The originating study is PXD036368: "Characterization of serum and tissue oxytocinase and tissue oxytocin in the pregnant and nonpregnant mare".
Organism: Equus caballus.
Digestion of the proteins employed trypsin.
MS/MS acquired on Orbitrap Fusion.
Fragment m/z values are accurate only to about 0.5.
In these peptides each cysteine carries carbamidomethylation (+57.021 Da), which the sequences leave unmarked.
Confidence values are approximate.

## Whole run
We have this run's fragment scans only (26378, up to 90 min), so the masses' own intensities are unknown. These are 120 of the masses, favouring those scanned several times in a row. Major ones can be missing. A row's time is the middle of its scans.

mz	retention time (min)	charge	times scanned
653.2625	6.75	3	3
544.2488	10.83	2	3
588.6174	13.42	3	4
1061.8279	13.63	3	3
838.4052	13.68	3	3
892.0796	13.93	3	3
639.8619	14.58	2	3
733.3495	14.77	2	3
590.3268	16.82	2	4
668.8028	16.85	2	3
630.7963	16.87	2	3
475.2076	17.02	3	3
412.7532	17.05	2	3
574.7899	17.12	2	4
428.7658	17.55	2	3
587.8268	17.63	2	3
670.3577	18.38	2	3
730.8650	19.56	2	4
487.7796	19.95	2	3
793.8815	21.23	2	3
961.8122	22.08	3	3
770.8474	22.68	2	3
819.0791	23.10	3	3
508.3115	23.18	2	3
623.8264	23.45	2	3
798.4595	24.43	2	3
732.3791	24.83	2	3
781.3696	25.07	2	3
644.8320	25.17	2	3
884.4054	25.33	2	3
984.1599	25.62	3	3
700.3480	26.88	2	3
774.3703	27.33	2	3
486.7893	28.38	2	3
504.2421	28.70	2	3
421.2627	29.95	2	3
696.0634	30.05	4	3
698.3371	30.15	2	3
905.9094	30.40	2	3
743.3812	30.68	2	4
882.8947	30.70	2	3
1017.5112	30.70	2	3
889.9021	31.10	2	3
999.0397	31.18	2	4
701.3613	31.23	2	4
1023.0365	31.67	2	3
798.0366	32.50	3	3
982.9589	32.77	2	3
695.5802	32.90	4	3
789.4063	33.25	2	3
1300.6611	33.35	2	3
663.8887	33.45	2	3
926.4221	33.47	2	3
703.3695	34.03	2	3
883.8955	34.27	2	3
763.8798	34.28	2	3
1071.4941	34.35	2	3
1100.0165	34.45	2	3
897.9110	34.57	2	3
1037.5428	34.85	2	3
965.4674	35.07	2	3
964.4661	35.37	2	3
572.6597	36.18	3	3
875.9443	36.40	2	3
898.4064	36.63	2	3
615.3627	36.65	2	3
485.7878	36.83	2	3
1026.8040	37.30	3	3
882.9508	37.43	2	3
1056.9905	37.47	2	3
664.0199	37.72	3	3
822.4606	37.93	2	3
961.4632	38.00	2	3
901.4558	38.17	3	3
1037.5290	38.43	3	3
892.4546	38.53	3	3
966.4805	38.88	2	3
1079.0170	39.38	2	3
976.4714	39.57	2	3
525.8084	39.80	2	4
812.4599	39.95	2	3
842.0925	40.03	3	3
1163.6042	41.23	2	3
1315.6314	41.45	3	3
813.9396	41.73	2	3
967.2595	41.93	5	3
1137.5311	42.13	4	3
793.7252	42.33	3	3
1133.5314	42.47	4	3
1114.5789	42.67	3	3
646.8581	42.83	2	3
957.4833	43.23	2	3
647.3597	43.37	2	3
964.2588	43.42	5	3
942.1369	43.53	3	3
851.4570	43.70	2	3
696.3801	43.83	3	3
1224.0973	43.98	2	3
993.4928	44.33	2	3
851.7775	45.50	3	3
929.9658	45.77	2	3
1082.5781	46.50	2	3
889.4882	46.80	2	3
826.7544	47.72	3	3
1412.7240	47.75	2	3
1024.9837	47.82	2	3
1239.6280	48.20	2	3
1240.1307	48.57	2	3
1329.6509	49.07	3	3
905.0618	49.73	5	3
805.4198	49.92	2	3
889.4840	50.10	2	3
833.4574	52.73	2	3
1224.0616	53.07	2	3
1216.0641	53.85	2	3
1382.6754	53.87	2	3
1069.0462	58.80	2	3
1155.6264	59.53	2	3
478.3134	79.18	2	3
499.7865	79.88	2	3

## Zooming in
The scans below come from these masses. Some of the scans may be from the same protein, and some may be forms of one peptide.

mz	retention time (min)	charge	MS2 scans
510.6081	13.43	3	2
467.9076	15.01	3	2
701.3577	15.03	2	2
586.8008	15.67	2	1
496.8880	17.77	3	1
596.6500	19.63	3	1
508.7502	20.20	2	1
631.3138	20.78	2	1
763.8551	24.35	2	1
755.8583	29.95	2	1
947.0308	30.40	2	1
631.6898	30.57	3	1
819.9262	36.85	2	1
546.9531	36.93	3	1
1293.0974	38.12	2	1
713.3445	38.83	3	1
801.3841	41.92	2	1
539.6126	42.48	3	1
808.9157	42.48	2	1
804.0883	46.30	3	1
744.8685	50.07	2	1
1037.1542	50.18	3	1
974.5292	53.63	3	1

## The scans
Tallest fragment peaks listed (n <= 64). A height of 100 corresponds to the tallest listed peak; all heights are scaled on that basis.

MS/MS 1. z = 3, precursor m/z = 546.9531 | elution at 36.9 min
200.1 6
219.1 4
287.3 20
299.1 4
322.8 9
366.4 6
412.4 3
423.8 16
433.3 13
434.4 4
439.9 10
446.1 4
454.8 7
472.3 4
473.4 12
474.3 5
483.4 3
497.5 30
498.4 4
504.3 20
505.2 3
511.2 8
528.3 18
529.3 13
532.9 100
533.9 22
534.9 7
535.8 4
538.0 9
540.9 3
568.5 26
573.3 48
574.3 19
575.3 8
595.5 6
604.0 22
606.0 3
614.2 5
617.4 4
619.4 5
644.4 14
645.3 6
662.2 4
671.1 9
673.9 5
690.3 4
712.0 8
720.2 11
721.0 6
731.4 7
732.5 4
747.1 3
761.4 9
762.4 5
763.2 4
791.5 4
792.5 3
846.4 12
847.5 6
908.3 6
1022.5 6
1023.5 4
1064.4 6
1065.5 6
Peaks accounted for:
- 433.3: y4
- 504.3: y5
- 617.4: y6
- 731.4: y7
- 366.4: y7(2+)
- 439.9: y8(2+)
- 1064.4: y10
- 532.9: y10(2+)
- 671.1: y12(2+)
- 720.2: y13(2+)
- 200.1: b2
- 299.1: b3
- 412.4: b4
- 690.3: b6
- 761.4: b7
- 908.3: b8
- 454.8: b8(2+)
- 1022.5: b9
- 568.5: b10(2+)
- 604.0: b11(2+)
- 747.1: b14(2+)
- 434.4: y4 isotope
- 505.2: y5 isotope
- 732.5: y7 isotope
- 762.4: b7 isotope
- 1023.5: b9 isotope
Suggested sequence: AQVIYDAFNLASAQK
Chance of being right: 99%
Not ruled out: -
Protein: Aminopeptidase (LOC111767504, A0A3Q2KXH2)

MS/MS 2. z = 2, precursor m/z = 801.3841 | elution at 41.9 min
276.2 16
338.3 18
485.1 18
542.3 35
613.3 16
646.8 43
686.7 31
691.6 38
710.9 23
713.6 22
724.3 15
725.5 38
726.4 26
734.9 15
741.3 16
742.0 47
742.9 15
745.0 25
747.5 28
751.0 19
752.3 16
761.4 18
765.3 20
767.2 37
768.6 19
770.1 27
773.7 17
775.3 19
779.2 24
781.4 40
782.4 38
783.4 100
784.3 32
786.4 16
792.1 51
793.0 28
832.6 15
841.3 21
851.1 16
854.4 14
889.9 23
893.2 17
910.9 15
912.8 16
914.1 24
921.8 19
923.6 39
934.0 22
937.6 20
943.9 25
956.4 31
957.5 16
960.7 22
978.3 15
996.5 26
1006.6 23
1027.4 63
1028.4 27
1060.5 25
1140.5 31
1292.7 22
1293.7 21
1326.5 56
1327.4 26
Peaks accounted for:
- 338.3: y2
- 542.3: y4
- 613.3: y5
- 726.4: y6
- 841.3: y7
- 956.4: y8
- 1027.4: y9
- 1140.5: y10
- 1326.5: y12
- 276.2: b2
- 761.4: b7
- 1060.5: b10
- 792.1: parent-18(2+)
- 957.5: y8 isotope
- 1028.4: y9 isotope
- 1327.4: y12 isotope
Suggested sequence: FQGELADDLAGFYR
Chance of being right: 99%
Not ruled out: -
Protein: Aminopeptidase (LOC111767504, A0A3Q2KXH2)

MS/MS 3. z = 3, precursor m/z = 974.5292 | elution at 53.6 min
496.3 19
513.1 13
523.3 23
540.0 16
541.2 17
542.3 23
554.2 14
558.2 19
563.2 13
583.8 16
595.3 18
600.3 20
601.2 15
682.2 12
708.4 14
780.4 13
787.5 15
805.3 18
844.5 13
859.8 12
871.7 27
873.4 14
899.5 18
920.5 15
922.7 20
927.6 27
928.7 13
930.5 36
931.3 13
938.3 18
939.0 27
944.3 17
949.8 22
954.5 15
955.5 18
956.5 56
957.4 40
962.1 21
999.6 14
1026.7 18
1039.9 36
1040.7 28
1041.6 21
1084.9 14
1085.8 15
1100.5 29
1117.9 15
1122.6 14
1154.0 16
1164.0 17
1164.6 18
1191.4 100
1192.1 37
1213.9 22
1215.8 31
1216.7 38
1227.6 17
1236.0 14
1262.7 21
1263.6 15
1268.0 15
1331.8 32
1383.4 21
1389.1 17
Peaks accounted for:
- 496.3: y4
- 595.3: y5
- 708.4: y6
- 871.7: y7
- 999.6: y8
- 1100.5: y9
- 1191.4: y20(2+)
- 1383.4: y25(2+)
- 541.2: b7
- 1331.8: b25(2+)
- 523.3: b7-18
- 962.1: b19(2+) or y16-18(2+)
- 1213.9: b23(2+) or y10
Suggested sequence: GVGGAQAPDIDRTELVELTQYLVVHLK
Chance of being right: 90%
Not ruled out: -
Protein: Aminopeptidase (LOC111767504, A0A3Q2KXH2)

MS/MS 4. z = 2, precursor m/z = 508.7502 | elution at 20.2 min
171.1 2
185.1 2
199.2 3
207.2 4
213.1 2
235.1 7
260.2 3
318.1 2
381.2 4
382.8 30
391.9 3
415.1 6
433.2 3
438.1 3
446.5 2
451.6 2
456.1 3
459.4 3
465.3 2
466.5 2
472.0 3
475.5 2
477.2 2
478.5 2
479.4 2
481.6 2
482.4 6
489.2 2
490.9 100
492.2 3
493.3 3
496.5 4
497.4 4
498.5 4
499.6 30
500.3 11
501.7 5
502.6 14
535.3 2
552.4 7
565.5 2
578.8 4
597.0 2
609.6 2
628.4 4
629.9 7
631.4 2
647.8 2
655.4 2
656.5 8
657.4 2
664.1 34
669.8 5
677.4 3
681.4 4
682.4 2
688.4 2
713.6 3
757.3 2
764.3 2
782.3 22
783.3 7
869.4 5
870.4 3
Peaks accounted for:
- 260.2: y2
- 552.4: y4
- 681.4: y5
- 782.3: y6
- 869.4: y7
- 235.1: b2
- 465.3: b4
- 628.4: b5
- 535.3: y4-17
- 382.8: y6-18(2+)
- 318.1: b3-18
- 207.2: a2
- 499.6: parent-18(2+)
- 682.4: y5 isotope
- 783.3: y6 isotope
Suggested sequence: FSTEYELK
Chance of being right: 99%
Not ruled out: -
Protein: Aminopeptidase (LOC111767504, A0A3Q2KXH2)

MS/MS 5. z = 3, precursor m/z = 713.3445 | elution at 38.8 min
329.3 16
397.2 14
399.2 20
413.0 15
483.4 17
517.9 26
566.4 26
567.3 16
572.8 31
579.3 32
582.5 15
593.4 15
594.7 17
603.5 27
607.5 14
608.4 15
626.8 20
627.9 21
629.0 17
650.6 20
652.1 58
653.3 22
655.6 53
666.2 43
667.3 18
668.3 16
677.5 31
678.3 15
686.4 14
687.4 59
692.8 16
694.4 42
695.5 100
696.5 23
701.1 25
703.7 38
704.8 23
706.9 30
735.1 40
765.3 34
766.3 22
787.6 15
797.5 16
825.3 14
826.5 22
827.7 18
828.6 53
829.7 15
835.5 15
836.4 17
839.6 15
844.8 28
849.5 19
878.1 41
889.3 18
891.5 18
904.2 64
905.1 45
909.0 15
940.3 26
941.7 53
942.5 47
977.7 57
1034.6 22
Peaks accounted for:
- 579.3: y4
- 765.3: y5
- 836.4: y6
- 849.5: y13(2+)
- 878.1: y14(2+)
- 941.7: y15(2+)
- 977.7: y16(2+)
- 687.4: b13(2+)
- 844.8: b15(2+)
- 909.0: b16(2+)
- 652.1: b12(2+) or y16(3+)
- 766.3: y5 isotope
Suggested sequence: AIAQGGEREWGFAWEQFR
Chance of being right: 98%
Not ruled out: -
Protein: Aminopeptidase (LOC111767504, A0A3Q2KXH2)

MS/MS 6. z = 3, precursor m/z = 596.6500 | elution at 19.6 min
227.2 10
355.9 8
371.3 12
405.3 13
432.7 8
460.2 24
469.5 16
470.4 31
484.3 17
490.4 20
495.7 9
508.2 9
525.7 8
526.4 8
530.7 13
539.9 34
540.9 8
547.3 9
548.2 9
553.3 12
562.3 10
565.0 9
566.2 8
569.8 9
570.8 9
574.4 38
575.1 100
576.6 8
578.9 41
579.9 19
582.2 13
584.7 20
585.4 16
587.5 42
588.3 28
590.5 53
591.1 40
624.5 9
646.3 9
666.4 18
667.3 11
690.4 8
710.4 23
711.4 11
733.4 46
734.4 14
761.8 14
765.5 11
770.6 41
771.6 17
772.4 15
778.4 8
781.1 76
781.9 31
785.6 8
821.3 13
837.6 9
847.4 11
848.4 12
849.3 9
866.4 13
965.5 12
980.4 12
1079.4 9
Peaks accounted for:
- 371.3: y3
- 484.3: y4
- 710.4: y6
- 355.9: y6(2+)
- 405.3: y7(2+)
- 690.4: y12(2+)
- 770.6: y13(2+)
- 666.4: b5
- 432.7: b7(2+)
- 490.4: b8(2+)
- 539.9: b9(2+)
- 587.5: b10-18(2+)
- 821.3: y14(2+) or b14(2+)
- 711.4: y6 isotope
Suggested sequence: FTCKEPTDVIIIHSK
Chance of being right: 99%
Not ruled out: -
Protein: Aminopeptidase (LOC111767504, A0A3Q2KXH2)

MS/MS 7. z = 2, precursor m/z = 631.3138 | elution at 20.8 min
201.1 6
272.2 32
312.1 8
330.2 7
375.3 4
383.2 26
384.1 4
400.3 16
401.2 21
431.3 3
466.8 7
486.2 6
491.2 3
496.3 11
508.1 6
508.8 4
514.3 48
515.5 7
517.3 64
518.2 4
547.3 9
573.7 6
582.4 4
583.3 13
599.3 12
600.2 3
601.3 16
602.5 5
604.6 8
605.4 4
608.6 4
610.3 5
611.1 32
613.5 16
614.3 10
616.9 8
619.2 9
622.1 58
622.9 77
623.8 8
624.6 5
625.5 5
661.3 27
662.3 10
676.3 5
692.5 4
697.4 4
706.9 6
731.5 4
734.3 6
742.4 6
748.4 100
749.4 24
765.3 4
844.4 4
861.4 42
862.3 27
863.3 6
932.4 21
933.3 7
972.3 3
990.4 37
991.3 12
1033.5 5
Peaks accounted for:
- 272.2: y2
- 400.3: y3
- 547.3: y4
- 661.3: y5
- 748.4: y6
- 861.4: y7
- 431.3: y7(2+)
- 932.4: y8
- 466.8: y8(2+)
- 1033.5: y9
- 517.3: y9(2+)
- 330.2: b3
- 401.2: b4
- 514.3: b5
- 601.3: b6
- 990.4: b9
- 312.1: b3-18
- 496.3: b5-18
- 583.3: b6-18
- 697.4: b7-18
- 201.1: a2
- 383.2: b4-18 or y3-17
- 622.1: parent-18(2+)
- 515.5: b5 isotope
- 602.5: b6 isotope
- 662.3: y5 isotope
- 749.4: y6 isotope
- 933.3: y8 isotope
- 991.3: b9 isotope
Suggested sequence: DLTALSNM[Oxidation]QPR
Chance of being right: 99%
Not ruled out: -
Protein: Aminopeptidase (LOC111767504, A0A3Q2KXH2)

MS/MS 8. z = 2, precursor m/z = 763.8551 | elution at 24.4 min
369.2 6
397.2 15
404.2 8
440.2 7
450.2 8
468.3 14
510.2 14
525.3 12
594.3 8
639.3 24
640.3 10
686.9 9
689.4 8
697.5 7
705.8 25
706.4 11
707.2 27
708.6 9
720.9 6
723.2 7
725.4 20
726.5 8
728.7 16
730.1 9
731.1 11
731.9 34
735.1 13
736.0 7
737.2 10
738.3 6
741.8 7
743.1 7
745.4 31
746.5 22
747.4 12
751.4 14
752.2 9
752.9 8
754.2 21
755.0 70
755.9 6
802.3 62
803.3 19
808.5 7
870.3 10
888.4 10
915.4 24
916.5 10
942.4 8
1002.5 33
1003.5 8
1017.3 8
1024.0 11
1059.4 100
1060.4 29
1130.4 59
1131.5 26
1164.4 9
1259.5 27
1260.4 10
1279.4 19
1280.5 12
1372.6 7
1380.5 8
Peaks accounted for:
- 510.2: y4
- 639.3: y5
- 802.3: y6
- 915.4: y7
- 1002.5: y8
- 1059.4: y9
- 1130.4: y10
- 1259.5: y11
- 1372.6: y12
- 686.9: y12(2+)
- 397.2: b4
- 468.3: b5
- 525.3: b6
- 725.4: b8
- 888.4: b9
- 1017.3: b10
- 1164.4: b11
- 1279.4: b12
- 450.2: b5-18
- 594.3: b7-18
- 369.2: a4
- 440.2: a5
- 755.0: parent-18(2+)
- 640.3: y5 isotope
- 726.5: b8 isotope
- 803.3: y6 isotope
- 916.5: y7 isotope
- 1003.5: y8 isotope
- 1060.4: y9 isotope
- 1131.5: y10 isotope
- 1260.4: y11 isotope
- 1280.5: b12 isotope
Suggested sequence: GPLEAGSLYEM[Oxidation]DTK
Chance of being right: 99%
Not ruled out: -
Protein: Aminopeptidase (LOC111767504, A0A3Q2KXH2)

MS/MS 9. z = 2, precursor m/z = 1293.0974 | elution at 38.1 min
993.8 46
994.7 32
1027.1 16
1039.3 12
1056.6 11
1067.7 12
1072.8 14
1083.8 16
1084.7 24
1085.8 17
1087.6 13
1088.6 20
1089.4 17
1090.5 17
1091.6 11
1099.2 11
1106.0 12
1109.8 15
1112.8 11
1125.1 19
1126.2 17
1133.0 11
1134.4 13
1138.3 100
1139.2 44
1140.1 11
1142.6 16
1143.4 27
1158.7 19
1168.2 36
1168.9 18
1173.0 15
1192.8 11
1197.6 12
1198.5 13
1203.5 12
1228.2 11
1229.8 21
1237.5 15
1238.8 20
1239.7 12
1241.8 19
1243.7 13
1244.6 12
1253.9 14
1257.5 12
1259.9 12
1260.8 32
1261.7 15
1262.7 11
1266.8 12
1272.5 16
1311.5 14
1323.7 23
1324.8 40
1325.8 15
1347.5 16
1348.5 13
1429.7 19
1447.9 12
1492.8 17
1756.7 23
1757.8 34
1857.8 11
Peaks accounted for:
- 1347.5: y11
- 1857.8: y16
- 1237.5: b12
- 1757.8: b16-17
- 1756.7: y15 or b16-18
- 1348.5: y11 isotope
Suggested sequence: TPADEVNTPAQINEM[Oxidation]FDSIAYNK with an M+1 precursor
Chance of being right: 35%
Not ruled out: -
Protein: a variant or close relative of Aminopeptidase (LOC111767504, A0A3Q2KXH2), if the peptide is right

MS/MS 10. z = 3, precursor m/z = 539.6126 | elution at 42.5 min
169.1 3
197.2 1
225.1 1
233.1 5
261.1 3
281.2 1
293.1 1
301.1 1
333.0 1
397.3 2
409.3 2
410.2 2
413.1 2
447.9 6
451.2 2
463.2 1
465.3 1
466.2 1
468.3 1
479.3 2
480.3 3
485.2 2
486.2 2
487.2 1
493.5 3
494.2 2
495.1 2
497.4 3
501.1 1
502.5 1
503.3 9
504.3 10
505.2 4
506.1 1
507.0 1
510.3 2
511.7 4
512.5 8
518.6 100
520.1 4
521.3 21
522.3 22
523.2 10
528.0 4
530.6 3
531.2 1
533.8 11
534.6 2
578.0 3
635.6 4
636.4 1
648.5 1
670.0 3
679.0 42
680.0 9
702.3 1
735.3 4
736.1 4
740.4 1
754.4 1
Peaks accounted for:
- 397.3: y6(2+)
- 447.9: y7(2+)
- 504.3: y8(2+)
- 578.0: y9(2+)
- 635.6: y10(2+)
- 679.0: y11(2+)
- 261.1: b2
- 233.1: a2
- 533.8: parent-18(3+)
Suggested sequence: M[Oxidation]LSDFLTEELFKK
Chance of being right: 99%
Not ruled out: -
Protein: Aminopeptidase (LOC111767504, A0A3Q2KXH2)

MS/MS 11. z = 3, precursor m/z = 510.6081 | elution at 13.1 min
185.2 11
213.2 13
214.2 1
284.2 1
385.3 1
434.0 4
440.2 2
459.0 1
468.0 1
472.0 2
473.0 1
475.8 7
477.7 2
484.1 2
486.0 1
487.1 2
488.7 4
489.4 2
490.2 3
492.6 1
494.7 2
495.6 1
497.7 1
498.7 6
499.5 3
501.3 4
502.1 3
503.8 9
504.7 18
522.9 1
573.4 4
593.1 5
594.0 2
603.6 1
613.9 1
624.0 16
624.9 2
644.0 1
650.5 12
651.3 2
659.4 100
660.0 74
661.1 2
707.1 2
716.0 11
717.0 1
Peaks accounted for:
- 573.4: y10(2+)
- 624.0: y11(2+)
- 659.4: y12(2+)
- 716.0: y13(2+)
- 477.7: y13(3+)
- 213.2: b2
- 650.5: y12-18(2+)
- 707.1: y13-18(2+)
- 185.2: a2
- 504.7: parent-18(3+)
Suggested sequence: VLATTQMQAPDARK
Chance of being right: 99%
Not ruled out: -
Protein: Aminopeptidase (LOC111767504, A0A3Q2KXH2)

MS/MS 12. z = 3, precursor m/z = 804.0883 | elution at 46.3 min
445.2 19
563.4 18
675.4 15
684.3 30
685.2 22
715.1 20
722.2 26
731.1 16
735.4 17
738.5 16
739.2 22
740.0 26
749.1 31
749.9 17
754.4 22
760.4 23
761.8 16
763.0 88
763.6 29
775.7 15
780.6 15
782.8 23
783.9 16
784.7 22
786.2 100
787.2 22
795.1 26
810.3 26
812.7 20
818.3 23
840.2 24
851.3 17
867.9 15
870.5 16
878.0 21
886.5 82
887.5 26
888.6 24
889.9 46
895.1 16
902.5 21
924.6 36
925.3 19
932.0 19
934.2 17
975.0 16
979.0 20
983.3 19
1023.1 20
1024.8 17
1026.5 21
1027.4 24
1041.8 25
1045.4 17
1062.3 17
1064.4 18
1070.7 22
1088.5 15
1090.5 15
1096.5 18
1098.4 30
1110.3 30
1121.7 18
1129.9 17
Peaks accounted for:
- 563.4: y5
- 886.5: y8
- 1090.5: y10
- 740.0: y13(2+)
- 889.9: y15(2+)
- 1045.4: b8
- 763.0: b12(2+)
- 867.9: b14(2+)
- 924.6: b15(2+)
- 975.0: b16(2+)
- 1024.8: b17(2+)
- 887.5: y8 isotope
Suggested sequence: TIM[Oxidation]DRWILQM[Oxidation]GFPLITVDTK
Chance of being right: 99%
Not ruled out: -
Protein: Aminopeptidase (LOC111767504, A0A3Q2KXH2)

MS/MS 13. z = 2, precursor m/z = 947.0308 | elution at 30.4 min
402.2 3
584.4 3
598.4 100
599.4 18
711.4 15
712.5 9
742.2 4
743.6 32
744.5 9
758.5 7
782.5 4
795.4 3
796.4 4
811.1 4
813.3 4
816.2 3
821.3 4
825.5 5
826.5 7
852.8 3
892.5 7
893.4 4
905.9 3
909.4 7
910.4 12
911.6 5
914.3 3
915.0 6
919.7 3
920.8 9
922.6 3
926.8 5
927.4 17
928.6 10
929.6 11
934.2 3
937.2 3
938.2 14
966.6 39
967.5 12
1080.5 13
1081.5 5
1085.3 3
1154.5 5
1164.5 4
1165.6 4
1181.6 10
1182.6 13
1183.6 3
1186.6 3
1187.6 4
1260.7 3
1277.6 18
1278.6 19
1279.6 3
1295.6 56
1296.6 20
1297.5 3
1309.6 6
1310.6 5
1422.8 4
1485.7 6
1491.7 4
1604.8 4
Peaks accounted for:
- 402.2: y3
- 598.4: y5
- 711.4: y6
- 782.5: y7
- 966.6: y9
- 1080.5: y10
- 1181.6: y11
- 1309.6: y12
- 1422.8: y13
- 826.5: y15(2+)
- 584.4: b5
- 813.3: b7
- 927.4: b8
- 1182.6: b11
- 1295.6: b12
- 1491.7: b14
- 1604.8: b15
- 795.4: b7-18
- 796.4: b7-17
- 909.4: b8-18
- 910.4: b8-17
- 1165.6: b11-17
- 1277.6: b12-18
- 1278.6: b12-17
- 938.2: parent-18(2+)
- 599.4: y5 isotope
- 911.6: b8-17 isotope
- 928.6: b8 isotope
- 967.5: y9 isotope
- 1081.5: y10 isotope
- 1183.6: b11 isotope
- 1279.6: b12-17 isotope
- 1296.6: b12 isotope
- 1310.6: y12 isotope
Suggested sequence: IQTQLQTNPSAIPVINR
Chance of being right: 99%
Not ruled out: -
Protein: Aminopeptidase (LOC111767504, A0A3Q2KXH2)

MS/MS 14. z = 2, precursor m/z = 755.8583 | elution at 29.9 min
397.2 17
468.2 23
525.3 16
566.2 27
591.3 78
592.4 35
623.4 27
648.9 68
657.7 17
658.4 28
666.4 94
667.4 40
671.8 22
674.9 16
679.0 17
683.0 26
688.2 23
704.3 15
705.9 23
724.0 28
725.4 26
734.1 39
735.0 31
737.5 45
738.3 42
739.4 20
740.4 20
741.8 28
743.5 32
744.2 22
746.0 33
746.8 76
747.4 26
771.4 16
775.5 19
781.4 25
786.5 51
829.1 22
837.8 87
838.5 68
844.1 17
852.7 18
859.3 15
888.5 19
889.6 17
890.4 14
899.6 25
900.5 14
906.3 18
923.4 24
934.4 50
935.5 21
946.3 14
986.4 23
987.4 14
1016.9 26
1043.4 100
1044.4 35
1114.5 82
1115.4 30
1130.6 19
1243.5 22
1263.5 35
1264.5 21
Compared with scan 8, this peptide measures about 15.99 Da lighter. The peaks in common include scan 8's b4, b5, b6, b8 and b9. Shifted by that mass: that scan's b12 to 1263.5, y5 to 623.4, y6 to 786.5, y7 to 899.6, y8 to 986.4.
Peaks accounted for:
- 623.4: y5
- 786.5: y6
- 899.6: y7
- 986.4: y8
- 1043.4: y9
- 1114.5: y10
- 1243.5: y11
- 679.0: y12(2+)
- 397.2: b4
- 468.2: b5
- 525.3: b6
- 725.4: b8
- 888.5: b9
- 1263.5: b12
- 1130.6: b11-18
- 746.8: parent-18(2+)
- 900.5: y7 isotope
- 987.4: y8 isotope
- 1044.4: y9 isotope
- 1115.4: y10 isotope
- 1264.5: b12 isotope
Suggested sequence: GPLEAGSLYEMDTK
Chance of being right: 99%
Not ruled out: -
Protein: Aminopeptidase (LOC111767504, A0A3Q2KXH2)

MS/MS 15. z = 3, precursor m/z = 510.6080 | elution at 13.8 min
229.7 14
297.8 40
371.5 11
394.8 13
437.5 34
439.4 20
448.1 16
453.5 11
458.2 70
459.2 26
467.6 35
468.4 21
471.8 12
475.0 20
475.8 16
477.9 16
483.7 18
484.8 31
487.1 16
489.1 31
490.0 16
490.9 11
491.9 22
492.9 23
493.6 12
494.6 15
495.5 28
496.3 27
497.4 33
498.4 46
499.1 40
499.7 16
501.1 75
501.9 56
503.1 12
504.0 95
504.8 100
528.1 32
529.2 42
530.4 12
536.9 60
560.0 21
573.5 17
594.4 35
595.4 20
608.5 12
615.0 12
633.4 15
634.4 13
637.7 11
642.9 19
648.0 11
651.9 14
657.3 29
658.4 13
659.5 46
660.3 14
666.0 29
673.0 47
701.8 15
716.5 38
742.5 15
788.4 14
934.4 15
Peaks accounted for:
- 458.2: y4
- 529.2: y5
- 657.3: y6
- 788.4: y7
- 394.8: y7(2+)
- 560.0: y10(2+)
- 651.9: y12(2+)
- 742.5: b7
- 437.5: b8(2+)
- 501.1: b9(2+)
- 536.9: b10(2+)
- 642.9: b12(2+) or y12-18(2+)
- 504.8: parent-18(3+)
- 459.2: y4 isotope
- 530.4: y5 isotope
- 658.4: y6 isotope
Suggested sequence: KVLATTQMQAPDAR
Chance of being right: 99%
Not ruled out: -
Protein: Aminopeptidase (LOC111767504, A0A3Q2KXH2)

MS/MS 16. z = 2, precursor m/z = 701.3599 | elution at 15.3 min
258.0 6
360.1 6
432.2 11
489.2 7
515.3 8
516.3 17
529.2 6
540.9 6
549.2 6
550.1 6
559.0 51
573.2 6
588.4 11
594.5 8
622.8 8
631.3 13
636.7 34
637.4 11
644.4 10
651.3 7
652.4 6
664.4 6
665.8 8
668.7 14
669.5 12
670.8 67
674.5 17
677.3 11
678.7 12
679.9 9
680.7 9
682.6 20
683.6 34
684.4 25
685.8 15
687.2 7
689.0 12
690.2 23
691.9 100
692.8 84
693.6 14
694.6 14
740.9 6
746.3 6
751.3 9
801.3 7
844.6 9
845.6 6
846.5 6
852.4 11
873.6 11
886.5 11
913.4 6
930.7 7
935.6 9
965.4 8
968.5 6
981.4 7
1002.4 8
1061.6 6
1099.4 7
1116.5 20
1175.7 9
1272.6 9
Peaks accounted for:
- 516.3: y4
- 631.3: y5
- 873.6: y7
- 1002.4: y8
- 1116.5: y9
- 559.0: y9(2+)
- 529.2: b4
- 886.5: b7
- 1099.4: y9-17
- 258.0: a2
- 691.9: parent-18(2+)
Suggested sequence: WVNENKDEVLR
Chance of being right: 99%
Not ruled out: -
Protein: Aminopeptidase (LOC111767504, A0A3Q2KXH2)

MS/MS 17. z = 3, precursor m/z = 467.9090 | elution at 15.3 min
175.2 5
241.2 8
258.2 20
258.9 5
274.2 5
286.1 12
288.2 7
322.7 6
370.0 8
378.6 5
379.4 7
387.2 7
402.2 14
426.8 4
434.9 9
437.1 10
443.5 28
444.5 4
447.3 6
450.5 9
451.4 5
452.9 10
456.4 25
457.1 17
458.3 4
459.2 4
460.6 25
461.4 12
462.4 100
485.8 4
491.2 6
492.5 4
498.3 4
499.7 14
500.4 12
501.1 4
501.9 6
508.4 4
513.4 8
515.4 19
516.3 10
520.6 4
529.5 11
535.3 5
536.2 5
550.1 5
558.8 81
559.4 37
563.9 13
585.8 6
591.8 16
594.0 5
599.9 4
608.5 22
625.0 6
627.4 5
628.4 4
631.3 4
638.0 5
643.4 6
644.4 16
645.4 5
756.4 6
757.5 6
Peaks accounted for:
- 175.2: y1
- 288.2: y2
- 387.2: y3
- 631.3: y5
- 437.1: y7(2+)
- 501.9: y8(2+)
- 558.8: y9(2+)
- 608.5: y10(2+)
- 286.1: b2
- 643.4: b5
- 434.9: b7-18(2+)
- 258.2: a2
Suggested sequence: WVNENKDEVLR
Chance of being right: 99%
Not ruled out: -
Protein: Aminopeptidase (LOC111767504, A0A3Q2KXH2)

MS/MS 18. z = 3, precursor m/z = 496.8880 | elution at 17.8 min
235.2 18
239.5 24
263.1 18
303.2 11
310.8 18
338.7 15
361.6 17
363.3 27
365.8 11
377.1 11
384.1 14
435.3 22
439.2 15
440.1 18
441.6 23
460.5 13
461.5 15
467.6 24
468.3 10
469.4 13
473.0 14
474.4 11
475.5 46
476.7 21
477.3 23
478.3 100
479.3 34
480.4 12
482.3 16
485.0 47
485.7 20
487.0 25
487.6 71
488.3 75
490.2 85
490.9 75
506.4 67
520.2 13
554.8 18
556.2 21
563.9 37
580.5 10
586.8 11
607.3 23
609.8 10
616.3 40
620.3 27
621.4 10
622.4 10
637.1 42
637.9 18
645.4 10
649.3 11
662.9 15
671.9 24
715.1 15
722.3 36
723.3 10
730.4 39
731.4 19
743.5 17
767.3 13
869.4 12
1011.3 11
Peaks accounted for:
- 478.3: y4
- 607.3: y5
- 722.3: y6
- 361.6: y6(2+)
- 869.4: y7
- 435.3: y7(2+)
- 563.9: y9(2+)
- 637.1: y10(2+)
- 620.3: b5
- 310.8: b5(2+)
- 767.3: b6
- 441.6: b7(2+)
- 1011.3: b8
- 506.4: b8(2+)
- 662.9: b11-18(2+)
- 363.3: b3 or y3-18
- 554.8: b9(2+) or y9-18(2+)
- 671.9: b11(2+) or y11-18(2+)
- 490.9: parent-18(3+)
- 479.3: y4 isotope
- 621.4: b5 isotope
- 723.3: y6 isotope
Suggested sequence: KSFPCFDEPSM[Oxidation]K
Chance of being right: 99%
Not ruled out: -
Protein: Aminopeptidase (LOC111767504, A0A3Q2KXH2)

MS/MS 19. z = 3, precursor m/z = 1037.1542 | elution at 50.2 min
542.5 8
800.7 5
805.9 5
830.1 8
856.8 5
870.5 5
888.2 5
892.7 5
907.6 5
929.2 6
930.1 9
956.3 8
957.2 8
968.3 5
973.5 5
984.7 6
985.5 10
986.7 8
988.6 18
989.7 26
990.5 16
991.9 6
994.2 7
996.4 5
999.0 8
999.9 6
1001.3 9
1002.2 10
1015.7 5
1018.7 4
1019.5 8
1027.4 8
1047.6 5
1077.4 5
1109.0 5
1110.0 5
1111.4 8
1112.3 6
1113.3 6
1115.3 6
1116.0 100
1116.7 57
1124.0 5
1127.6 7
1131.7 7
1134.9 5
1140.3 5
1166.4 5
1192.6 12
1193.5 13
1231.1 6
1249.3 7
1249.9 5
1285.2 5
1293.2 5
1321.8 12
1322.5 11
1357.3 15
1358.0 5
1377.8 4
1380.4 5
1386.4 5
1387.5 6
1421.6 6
Against scan 2, this peptide measures about 1507.69 Da heavier. Recurring here: scan 2's y4, y8 and y9.
Peaks accounted for:
- 542.5: y4
- 956.3: y8
- 1027.4: y9
- 973.5: y17(2+)
- 1111.4: y19(2+)
- 1193.5: y20(2+)
- 1293.2: y22(2+)
- 1321.8: y23(2+)
- 1357.3: y24(2+)
- 1421.6: y25(2+)
- 1380.4: b13
- 985.5: b18(2+)
- 1077.4: b20(2+)
- 1192.6: b22(2+)
Suggested sequence: GPLEAGSLYEM[Oxidation]DTKFQGELADDLAGFYR
Chance of being right: 99%
Not ruled out: -
Protein: Aminopeptidase (LOC111767504, A0A3Q2KXH2)

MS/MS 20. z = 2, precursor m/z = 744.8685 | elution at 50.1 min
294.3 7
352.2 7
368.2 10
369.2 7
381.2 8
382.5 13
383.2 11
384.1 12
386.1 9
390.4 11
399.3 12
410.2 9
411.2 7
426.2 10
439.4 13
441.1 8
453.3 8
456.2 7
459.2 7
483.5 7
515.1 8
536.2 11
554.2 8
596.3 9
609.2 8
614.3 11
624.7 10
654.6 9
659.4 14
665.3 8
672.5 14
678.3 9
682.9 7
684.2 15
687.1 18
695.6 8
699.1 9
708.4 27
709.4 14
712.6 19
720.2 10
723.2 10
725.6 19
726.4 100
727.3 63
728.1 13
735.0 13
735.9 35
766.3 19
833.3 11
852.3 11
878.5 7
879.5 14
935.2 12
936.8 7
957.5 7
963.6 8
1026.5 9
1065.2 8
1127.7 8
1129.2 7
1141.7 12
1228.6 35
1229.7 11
Peaks accounted for:
- 294.3: y2
- 536.2: y4
- 665.3: y5
- 766.3: y6
- 879.5: y7
- 1026.5: y8
- 1141.7: y9
- 1228.6: y10
- 723.2: b6
- 735.9: parent-18(2+)
- 1229.7: y10 isotope
Suggested sequence: M[Oxidation]LSDFLTEELFK
Chance of being right: 99%
Not ruled out: -
Protein: Aminopeptidase (LOC111767504, A0A3Q2KXH2)

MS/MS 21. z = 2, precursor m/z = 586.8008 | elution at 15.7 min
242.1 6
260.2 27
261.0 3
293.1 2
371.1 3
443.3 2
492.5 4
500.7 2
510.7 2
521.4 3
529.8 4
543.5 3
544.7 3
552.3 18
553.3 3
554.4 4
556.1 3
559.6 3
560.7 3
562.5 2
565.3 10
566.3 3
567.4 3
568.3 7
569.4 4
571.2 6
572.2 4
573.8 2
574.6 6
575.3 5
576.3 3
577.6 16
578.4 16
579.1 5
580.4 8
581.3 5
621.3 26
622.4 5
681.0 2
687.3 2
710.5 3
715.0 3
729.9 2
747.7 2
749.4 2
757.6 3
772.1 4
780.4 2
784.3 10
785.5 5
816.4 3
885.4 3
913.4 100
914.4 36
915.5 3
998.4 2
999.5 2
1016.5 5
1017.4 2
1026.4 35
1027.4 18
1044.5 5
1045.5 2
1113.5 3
Relative to scan 4, this peptide measures about 156.10 Da heavier. Shared peaks include scan 4's y2 and y4. Shifted by that mass: scan 4's b4 to 621.3 (b5 here), b5 to 784.3 (b6 here).
Peaks accounted for:
- 260.2: y2
- 552.3: y4
- 1016.5: y8
- 621.3: b5
- 784.3: b6
- 913.4: b7
- 1026.4: b8
- 885.4: a7
- 577.6: parent-18(2+)
- 553.3: y4 isotope
- 622.4: b5 isotope
- 785.5: b6 isotope
- 914.4: b7 isotope
- 1017.4: y8 isotope
- 1027.4: b8 isotope
Suggested sequence: RFSTEYELK
Chance of being right: 99%
Not ruled out: -
Protein: Aminopeptidase (LOC111767504, A0A3Q2KXH2)

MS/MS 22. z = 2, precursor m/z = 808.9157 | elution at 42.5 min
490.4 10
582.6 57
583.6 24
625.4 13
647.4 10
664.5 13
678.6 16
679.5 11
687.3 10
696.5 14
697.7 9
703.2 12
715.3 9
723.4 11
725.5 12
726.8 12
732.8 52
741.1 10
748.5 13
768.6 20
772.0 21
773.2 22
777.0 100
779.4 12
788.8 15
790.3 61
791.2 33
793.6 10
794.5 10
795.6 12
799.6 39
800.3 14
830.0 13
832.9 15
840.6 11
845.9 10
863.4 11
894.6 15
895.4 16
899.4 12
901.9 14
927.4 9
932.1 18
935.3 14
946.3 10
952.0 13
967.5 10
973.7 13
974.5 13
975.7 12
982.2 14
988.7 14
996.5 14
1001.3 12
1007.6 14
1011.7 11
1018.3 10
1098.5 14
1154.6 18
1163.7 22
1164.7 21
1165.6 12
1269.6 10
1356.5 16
Against scan 20, the neutral mass is about 128.09 Da heavier. Shared peaks include scan 20's b6. Shifted by that mass: that scan's y4 to 664.5 (y5 here), y5 to 793.6 (y6 here), y6 to 894.6 (y7 here), y7 to 1007.6 (y8 here), y8 to 1154.6 (y9 here).
Peaks accounted for:
- 664.5: y5
- 793.6: y6
- 894.6: y7
- 1007.6: y8
- 1154.6: y9
- 1269.6: y10
- 1356.5: y11
- 723.4: b6
- 935.3: b8-18
- 799.6: parent-18(2+)
Suggested sequence: M[Oxidation]LSDFLTEELFKK
Chance of being right: 90%
Not ruled out: -
Protein: Aminopeptidase (LOC111767504, A0A3Q2KXH2)

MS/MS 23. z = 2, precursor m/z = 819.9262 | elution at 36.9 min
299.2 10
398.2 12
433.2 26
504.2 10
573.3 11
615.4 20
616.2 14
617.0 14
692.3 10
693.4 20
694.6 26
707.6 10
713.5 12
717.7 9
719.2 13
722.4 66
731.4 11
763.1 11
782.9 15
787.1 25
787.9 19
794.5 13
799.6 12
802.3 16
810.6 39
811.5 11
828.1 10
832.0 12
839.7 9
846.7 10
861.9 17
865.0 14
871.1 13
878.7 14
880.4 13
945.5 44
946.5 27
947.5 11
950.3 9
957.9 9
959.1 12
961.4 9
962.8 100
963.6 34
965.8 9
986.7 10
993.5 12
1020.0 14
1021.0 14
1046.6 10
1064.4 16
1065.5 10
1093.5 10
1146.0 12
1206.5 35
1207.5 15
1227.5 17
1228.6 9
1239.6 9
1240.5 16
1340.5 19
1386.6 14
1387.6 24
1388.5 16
The same neutral mass as scan 1, in a different charge state and at about the same time. The peaks in common include scan 1's b3, y4, y5, y7 and y10.
Peaks accounted for:
- 433.2: y4
- 504.2: y5
- 731.4: y7
- 1064.4: y10
- 1227.5: y11
- 1340.5: y12
- 299.2: b3
- 1206.5: b11
- 880.4: a8
- 810.6: parent-18(2+)
- 1065.5: y10 isotope
- 1207.5: b11 isotope
- 1228.6: y11 isotope
Suggested sequence: AQVIYDAFNLASAQK
Chance of being right: 98%
Not ruled out: -
Protein: Aminopeptidase (LOC111767504, A0A3Q2KXH2)

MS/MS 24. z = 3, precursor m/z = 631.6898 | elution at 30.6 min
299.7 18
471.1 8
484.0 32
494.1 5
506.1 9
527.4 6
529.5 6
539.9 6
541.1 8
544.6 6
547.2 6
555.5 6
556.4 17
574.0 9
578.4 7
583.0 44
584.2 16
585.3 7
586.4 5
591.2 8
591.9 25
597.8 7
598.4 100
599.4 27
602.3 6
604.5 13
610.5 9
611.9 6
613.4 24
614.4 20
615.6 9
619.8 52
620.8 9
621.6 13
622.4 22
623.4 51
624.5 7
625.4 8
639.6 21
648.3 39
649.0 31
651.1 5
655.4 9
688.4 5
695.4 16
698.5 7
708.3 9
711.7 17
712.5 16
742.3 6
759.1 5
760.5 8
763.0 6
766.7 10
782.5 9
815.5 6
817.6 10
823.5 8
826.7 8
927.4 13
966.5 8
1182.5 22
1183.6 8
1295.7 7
Same neutral mass as scan 13, in a different charge state and at about the same time. Shared peaks include that scan's b8, b11, b12, y5, y7, y9 and y15(2+).
Peaks accounted for:
- 598.4: y5
- 299.7: y5(2+)
- 782.5: y7
- 966.5: y9
- 484.0: y9(2+)
- 541.1: y10(2+)
- 655.4: y12(2+)
- 826.7: y15(2+)
- 471.1: b4
- 927.4: b8
- 1182.5: b11
- 1295.7: b12
- 648.3: b12(2+)
- 817.6: y15-18(2+)
- 695.4: b6-17
- 547.2: b10-18(2+)
- 583.0: b11-18(2+)
- 639.6: b12-18(2+)
- 556.4: b10(2+) or a5
- 711.7: y13(2+) or y6
- 599.4: y5 isotope
- 1183.6: b11 isotope
Suggested sequence: IQTQLQTNPSAIPVINR
Chance of being right: 99%
Not ruled out: -
Protein: Aminopeptidase (LOC111767504, A0A3Q2KXH2)

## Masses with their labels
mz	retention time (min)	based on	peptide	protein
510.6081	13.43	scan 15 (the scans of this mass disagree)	KVLATTQMQAPDAR	Aminopeptidase (A0A3Q2KXH2)
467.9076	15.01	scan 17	WVNENKDEVLR	Aminopeptidase (A0A3Q2KXH2)
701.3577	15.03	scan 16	WVNENKDEVLR	Aminopeptidase (A0A3Q2KXH2)
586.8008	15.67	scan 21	RFSTEYELK	Aminopeptidase (A0A3Q2KXH2)
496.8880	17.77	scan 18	KSFPCFDEPSM[Oxidation]K	Aminopeptidase (A0A3Q2KXH2)
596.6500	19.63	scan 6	FTCKEPTDVIIIHSK	Aminopeptidase (A0A3Q2KXH2)
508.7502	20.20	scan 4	FSTEYELK	Aminopeptidase (A0A3Q2KXH2)
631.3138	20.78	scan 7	DLTALSNM[Oxidation]QPR	Aminopeptidase (A0A3Q2KXH2)
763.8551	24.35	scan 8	GPLEAGSLYEM[Oxidation]DTK	Aminopeptidase (A0A3Q2KXH2)
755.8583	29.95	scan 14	GPLEAGSLYEMDTK	Aminopeptidase (A0A3Q2KXH2)
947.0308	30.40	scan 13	IQTQLQTNPSAIPVINR	Aminopeptidase (A0A3Q2KXH2)
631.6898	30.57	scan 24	IQTQLQTNPSAIPVINR	Aminopeptidase (A0A3Q2KXH2)
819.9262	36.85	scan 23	AQVIYDAFNLASAQK	Aminopeptidase (A0A3Q2KXH2)
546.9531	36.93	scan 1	AQVIYDAFNLASAQK	Aminopeptidase (A0A3Q2KXH2)
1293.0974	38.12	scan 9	TPADEVNTPAQINEM[Oxidation]FDSIAYNK with an M+1 precursor (only a guess)	a variant or close relative of Aminopeptidase (A0A3Q2KXH2), if the peptide is right
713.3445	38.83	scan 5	AIAQGGEREWGFAWEQFR	Aminopeptidase (A0A3Q2KXH2)
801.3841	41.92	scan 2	FQGELADDLAGFYR	Aminopeptidase (A0A3Q2KXH2)
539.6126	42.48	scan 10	M[Oxidation]LSDFLTEELFKK	Aminopeptidase (A0A3Q2KXH2)
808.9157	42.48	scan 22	M[Oxidation]LSDFLTEELFKK	Aminopeptidase (A0A3Q2KXH2)
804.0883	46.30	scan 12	TIM[Oxidation]DRWILQM[Oxidation]GFPLITVDTK	Aminopeptidase (A0A3Q2KXH2)
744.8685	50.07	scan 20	M[Oxidation]LSDFLTEELFK	Aminopeptidase (A0A3Q2KXH2)
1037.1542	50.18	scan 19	GPLEAGSLYEM[Oxidation]DTKFQGELADDLAGFYR	Aminopeptidase (A0A3Q2KXH2)
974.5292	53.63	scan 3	GVGGAQAPDIDRTELVELTQYLVVHLK	Aminopeptidase (A0A3Q2KXH2)

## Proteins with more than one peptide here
- Scans 1, 2, 3, 4, 5, 6, 7, 8, 10, 11, 12, 13, 14, 15, 16, 17, 18, 19, 20, 21, 22, 23 and 24: 18 peptides of Aminopeptidase (LOC111767504, A0A3Q2KXH2). These scans cover residues 109-123, 139-193, 203-228, 240-250, 484-496, 537-556, 642-673, 800-817, 908-916 and 950-960 of its 967 residues. Scan 9 may belong here too.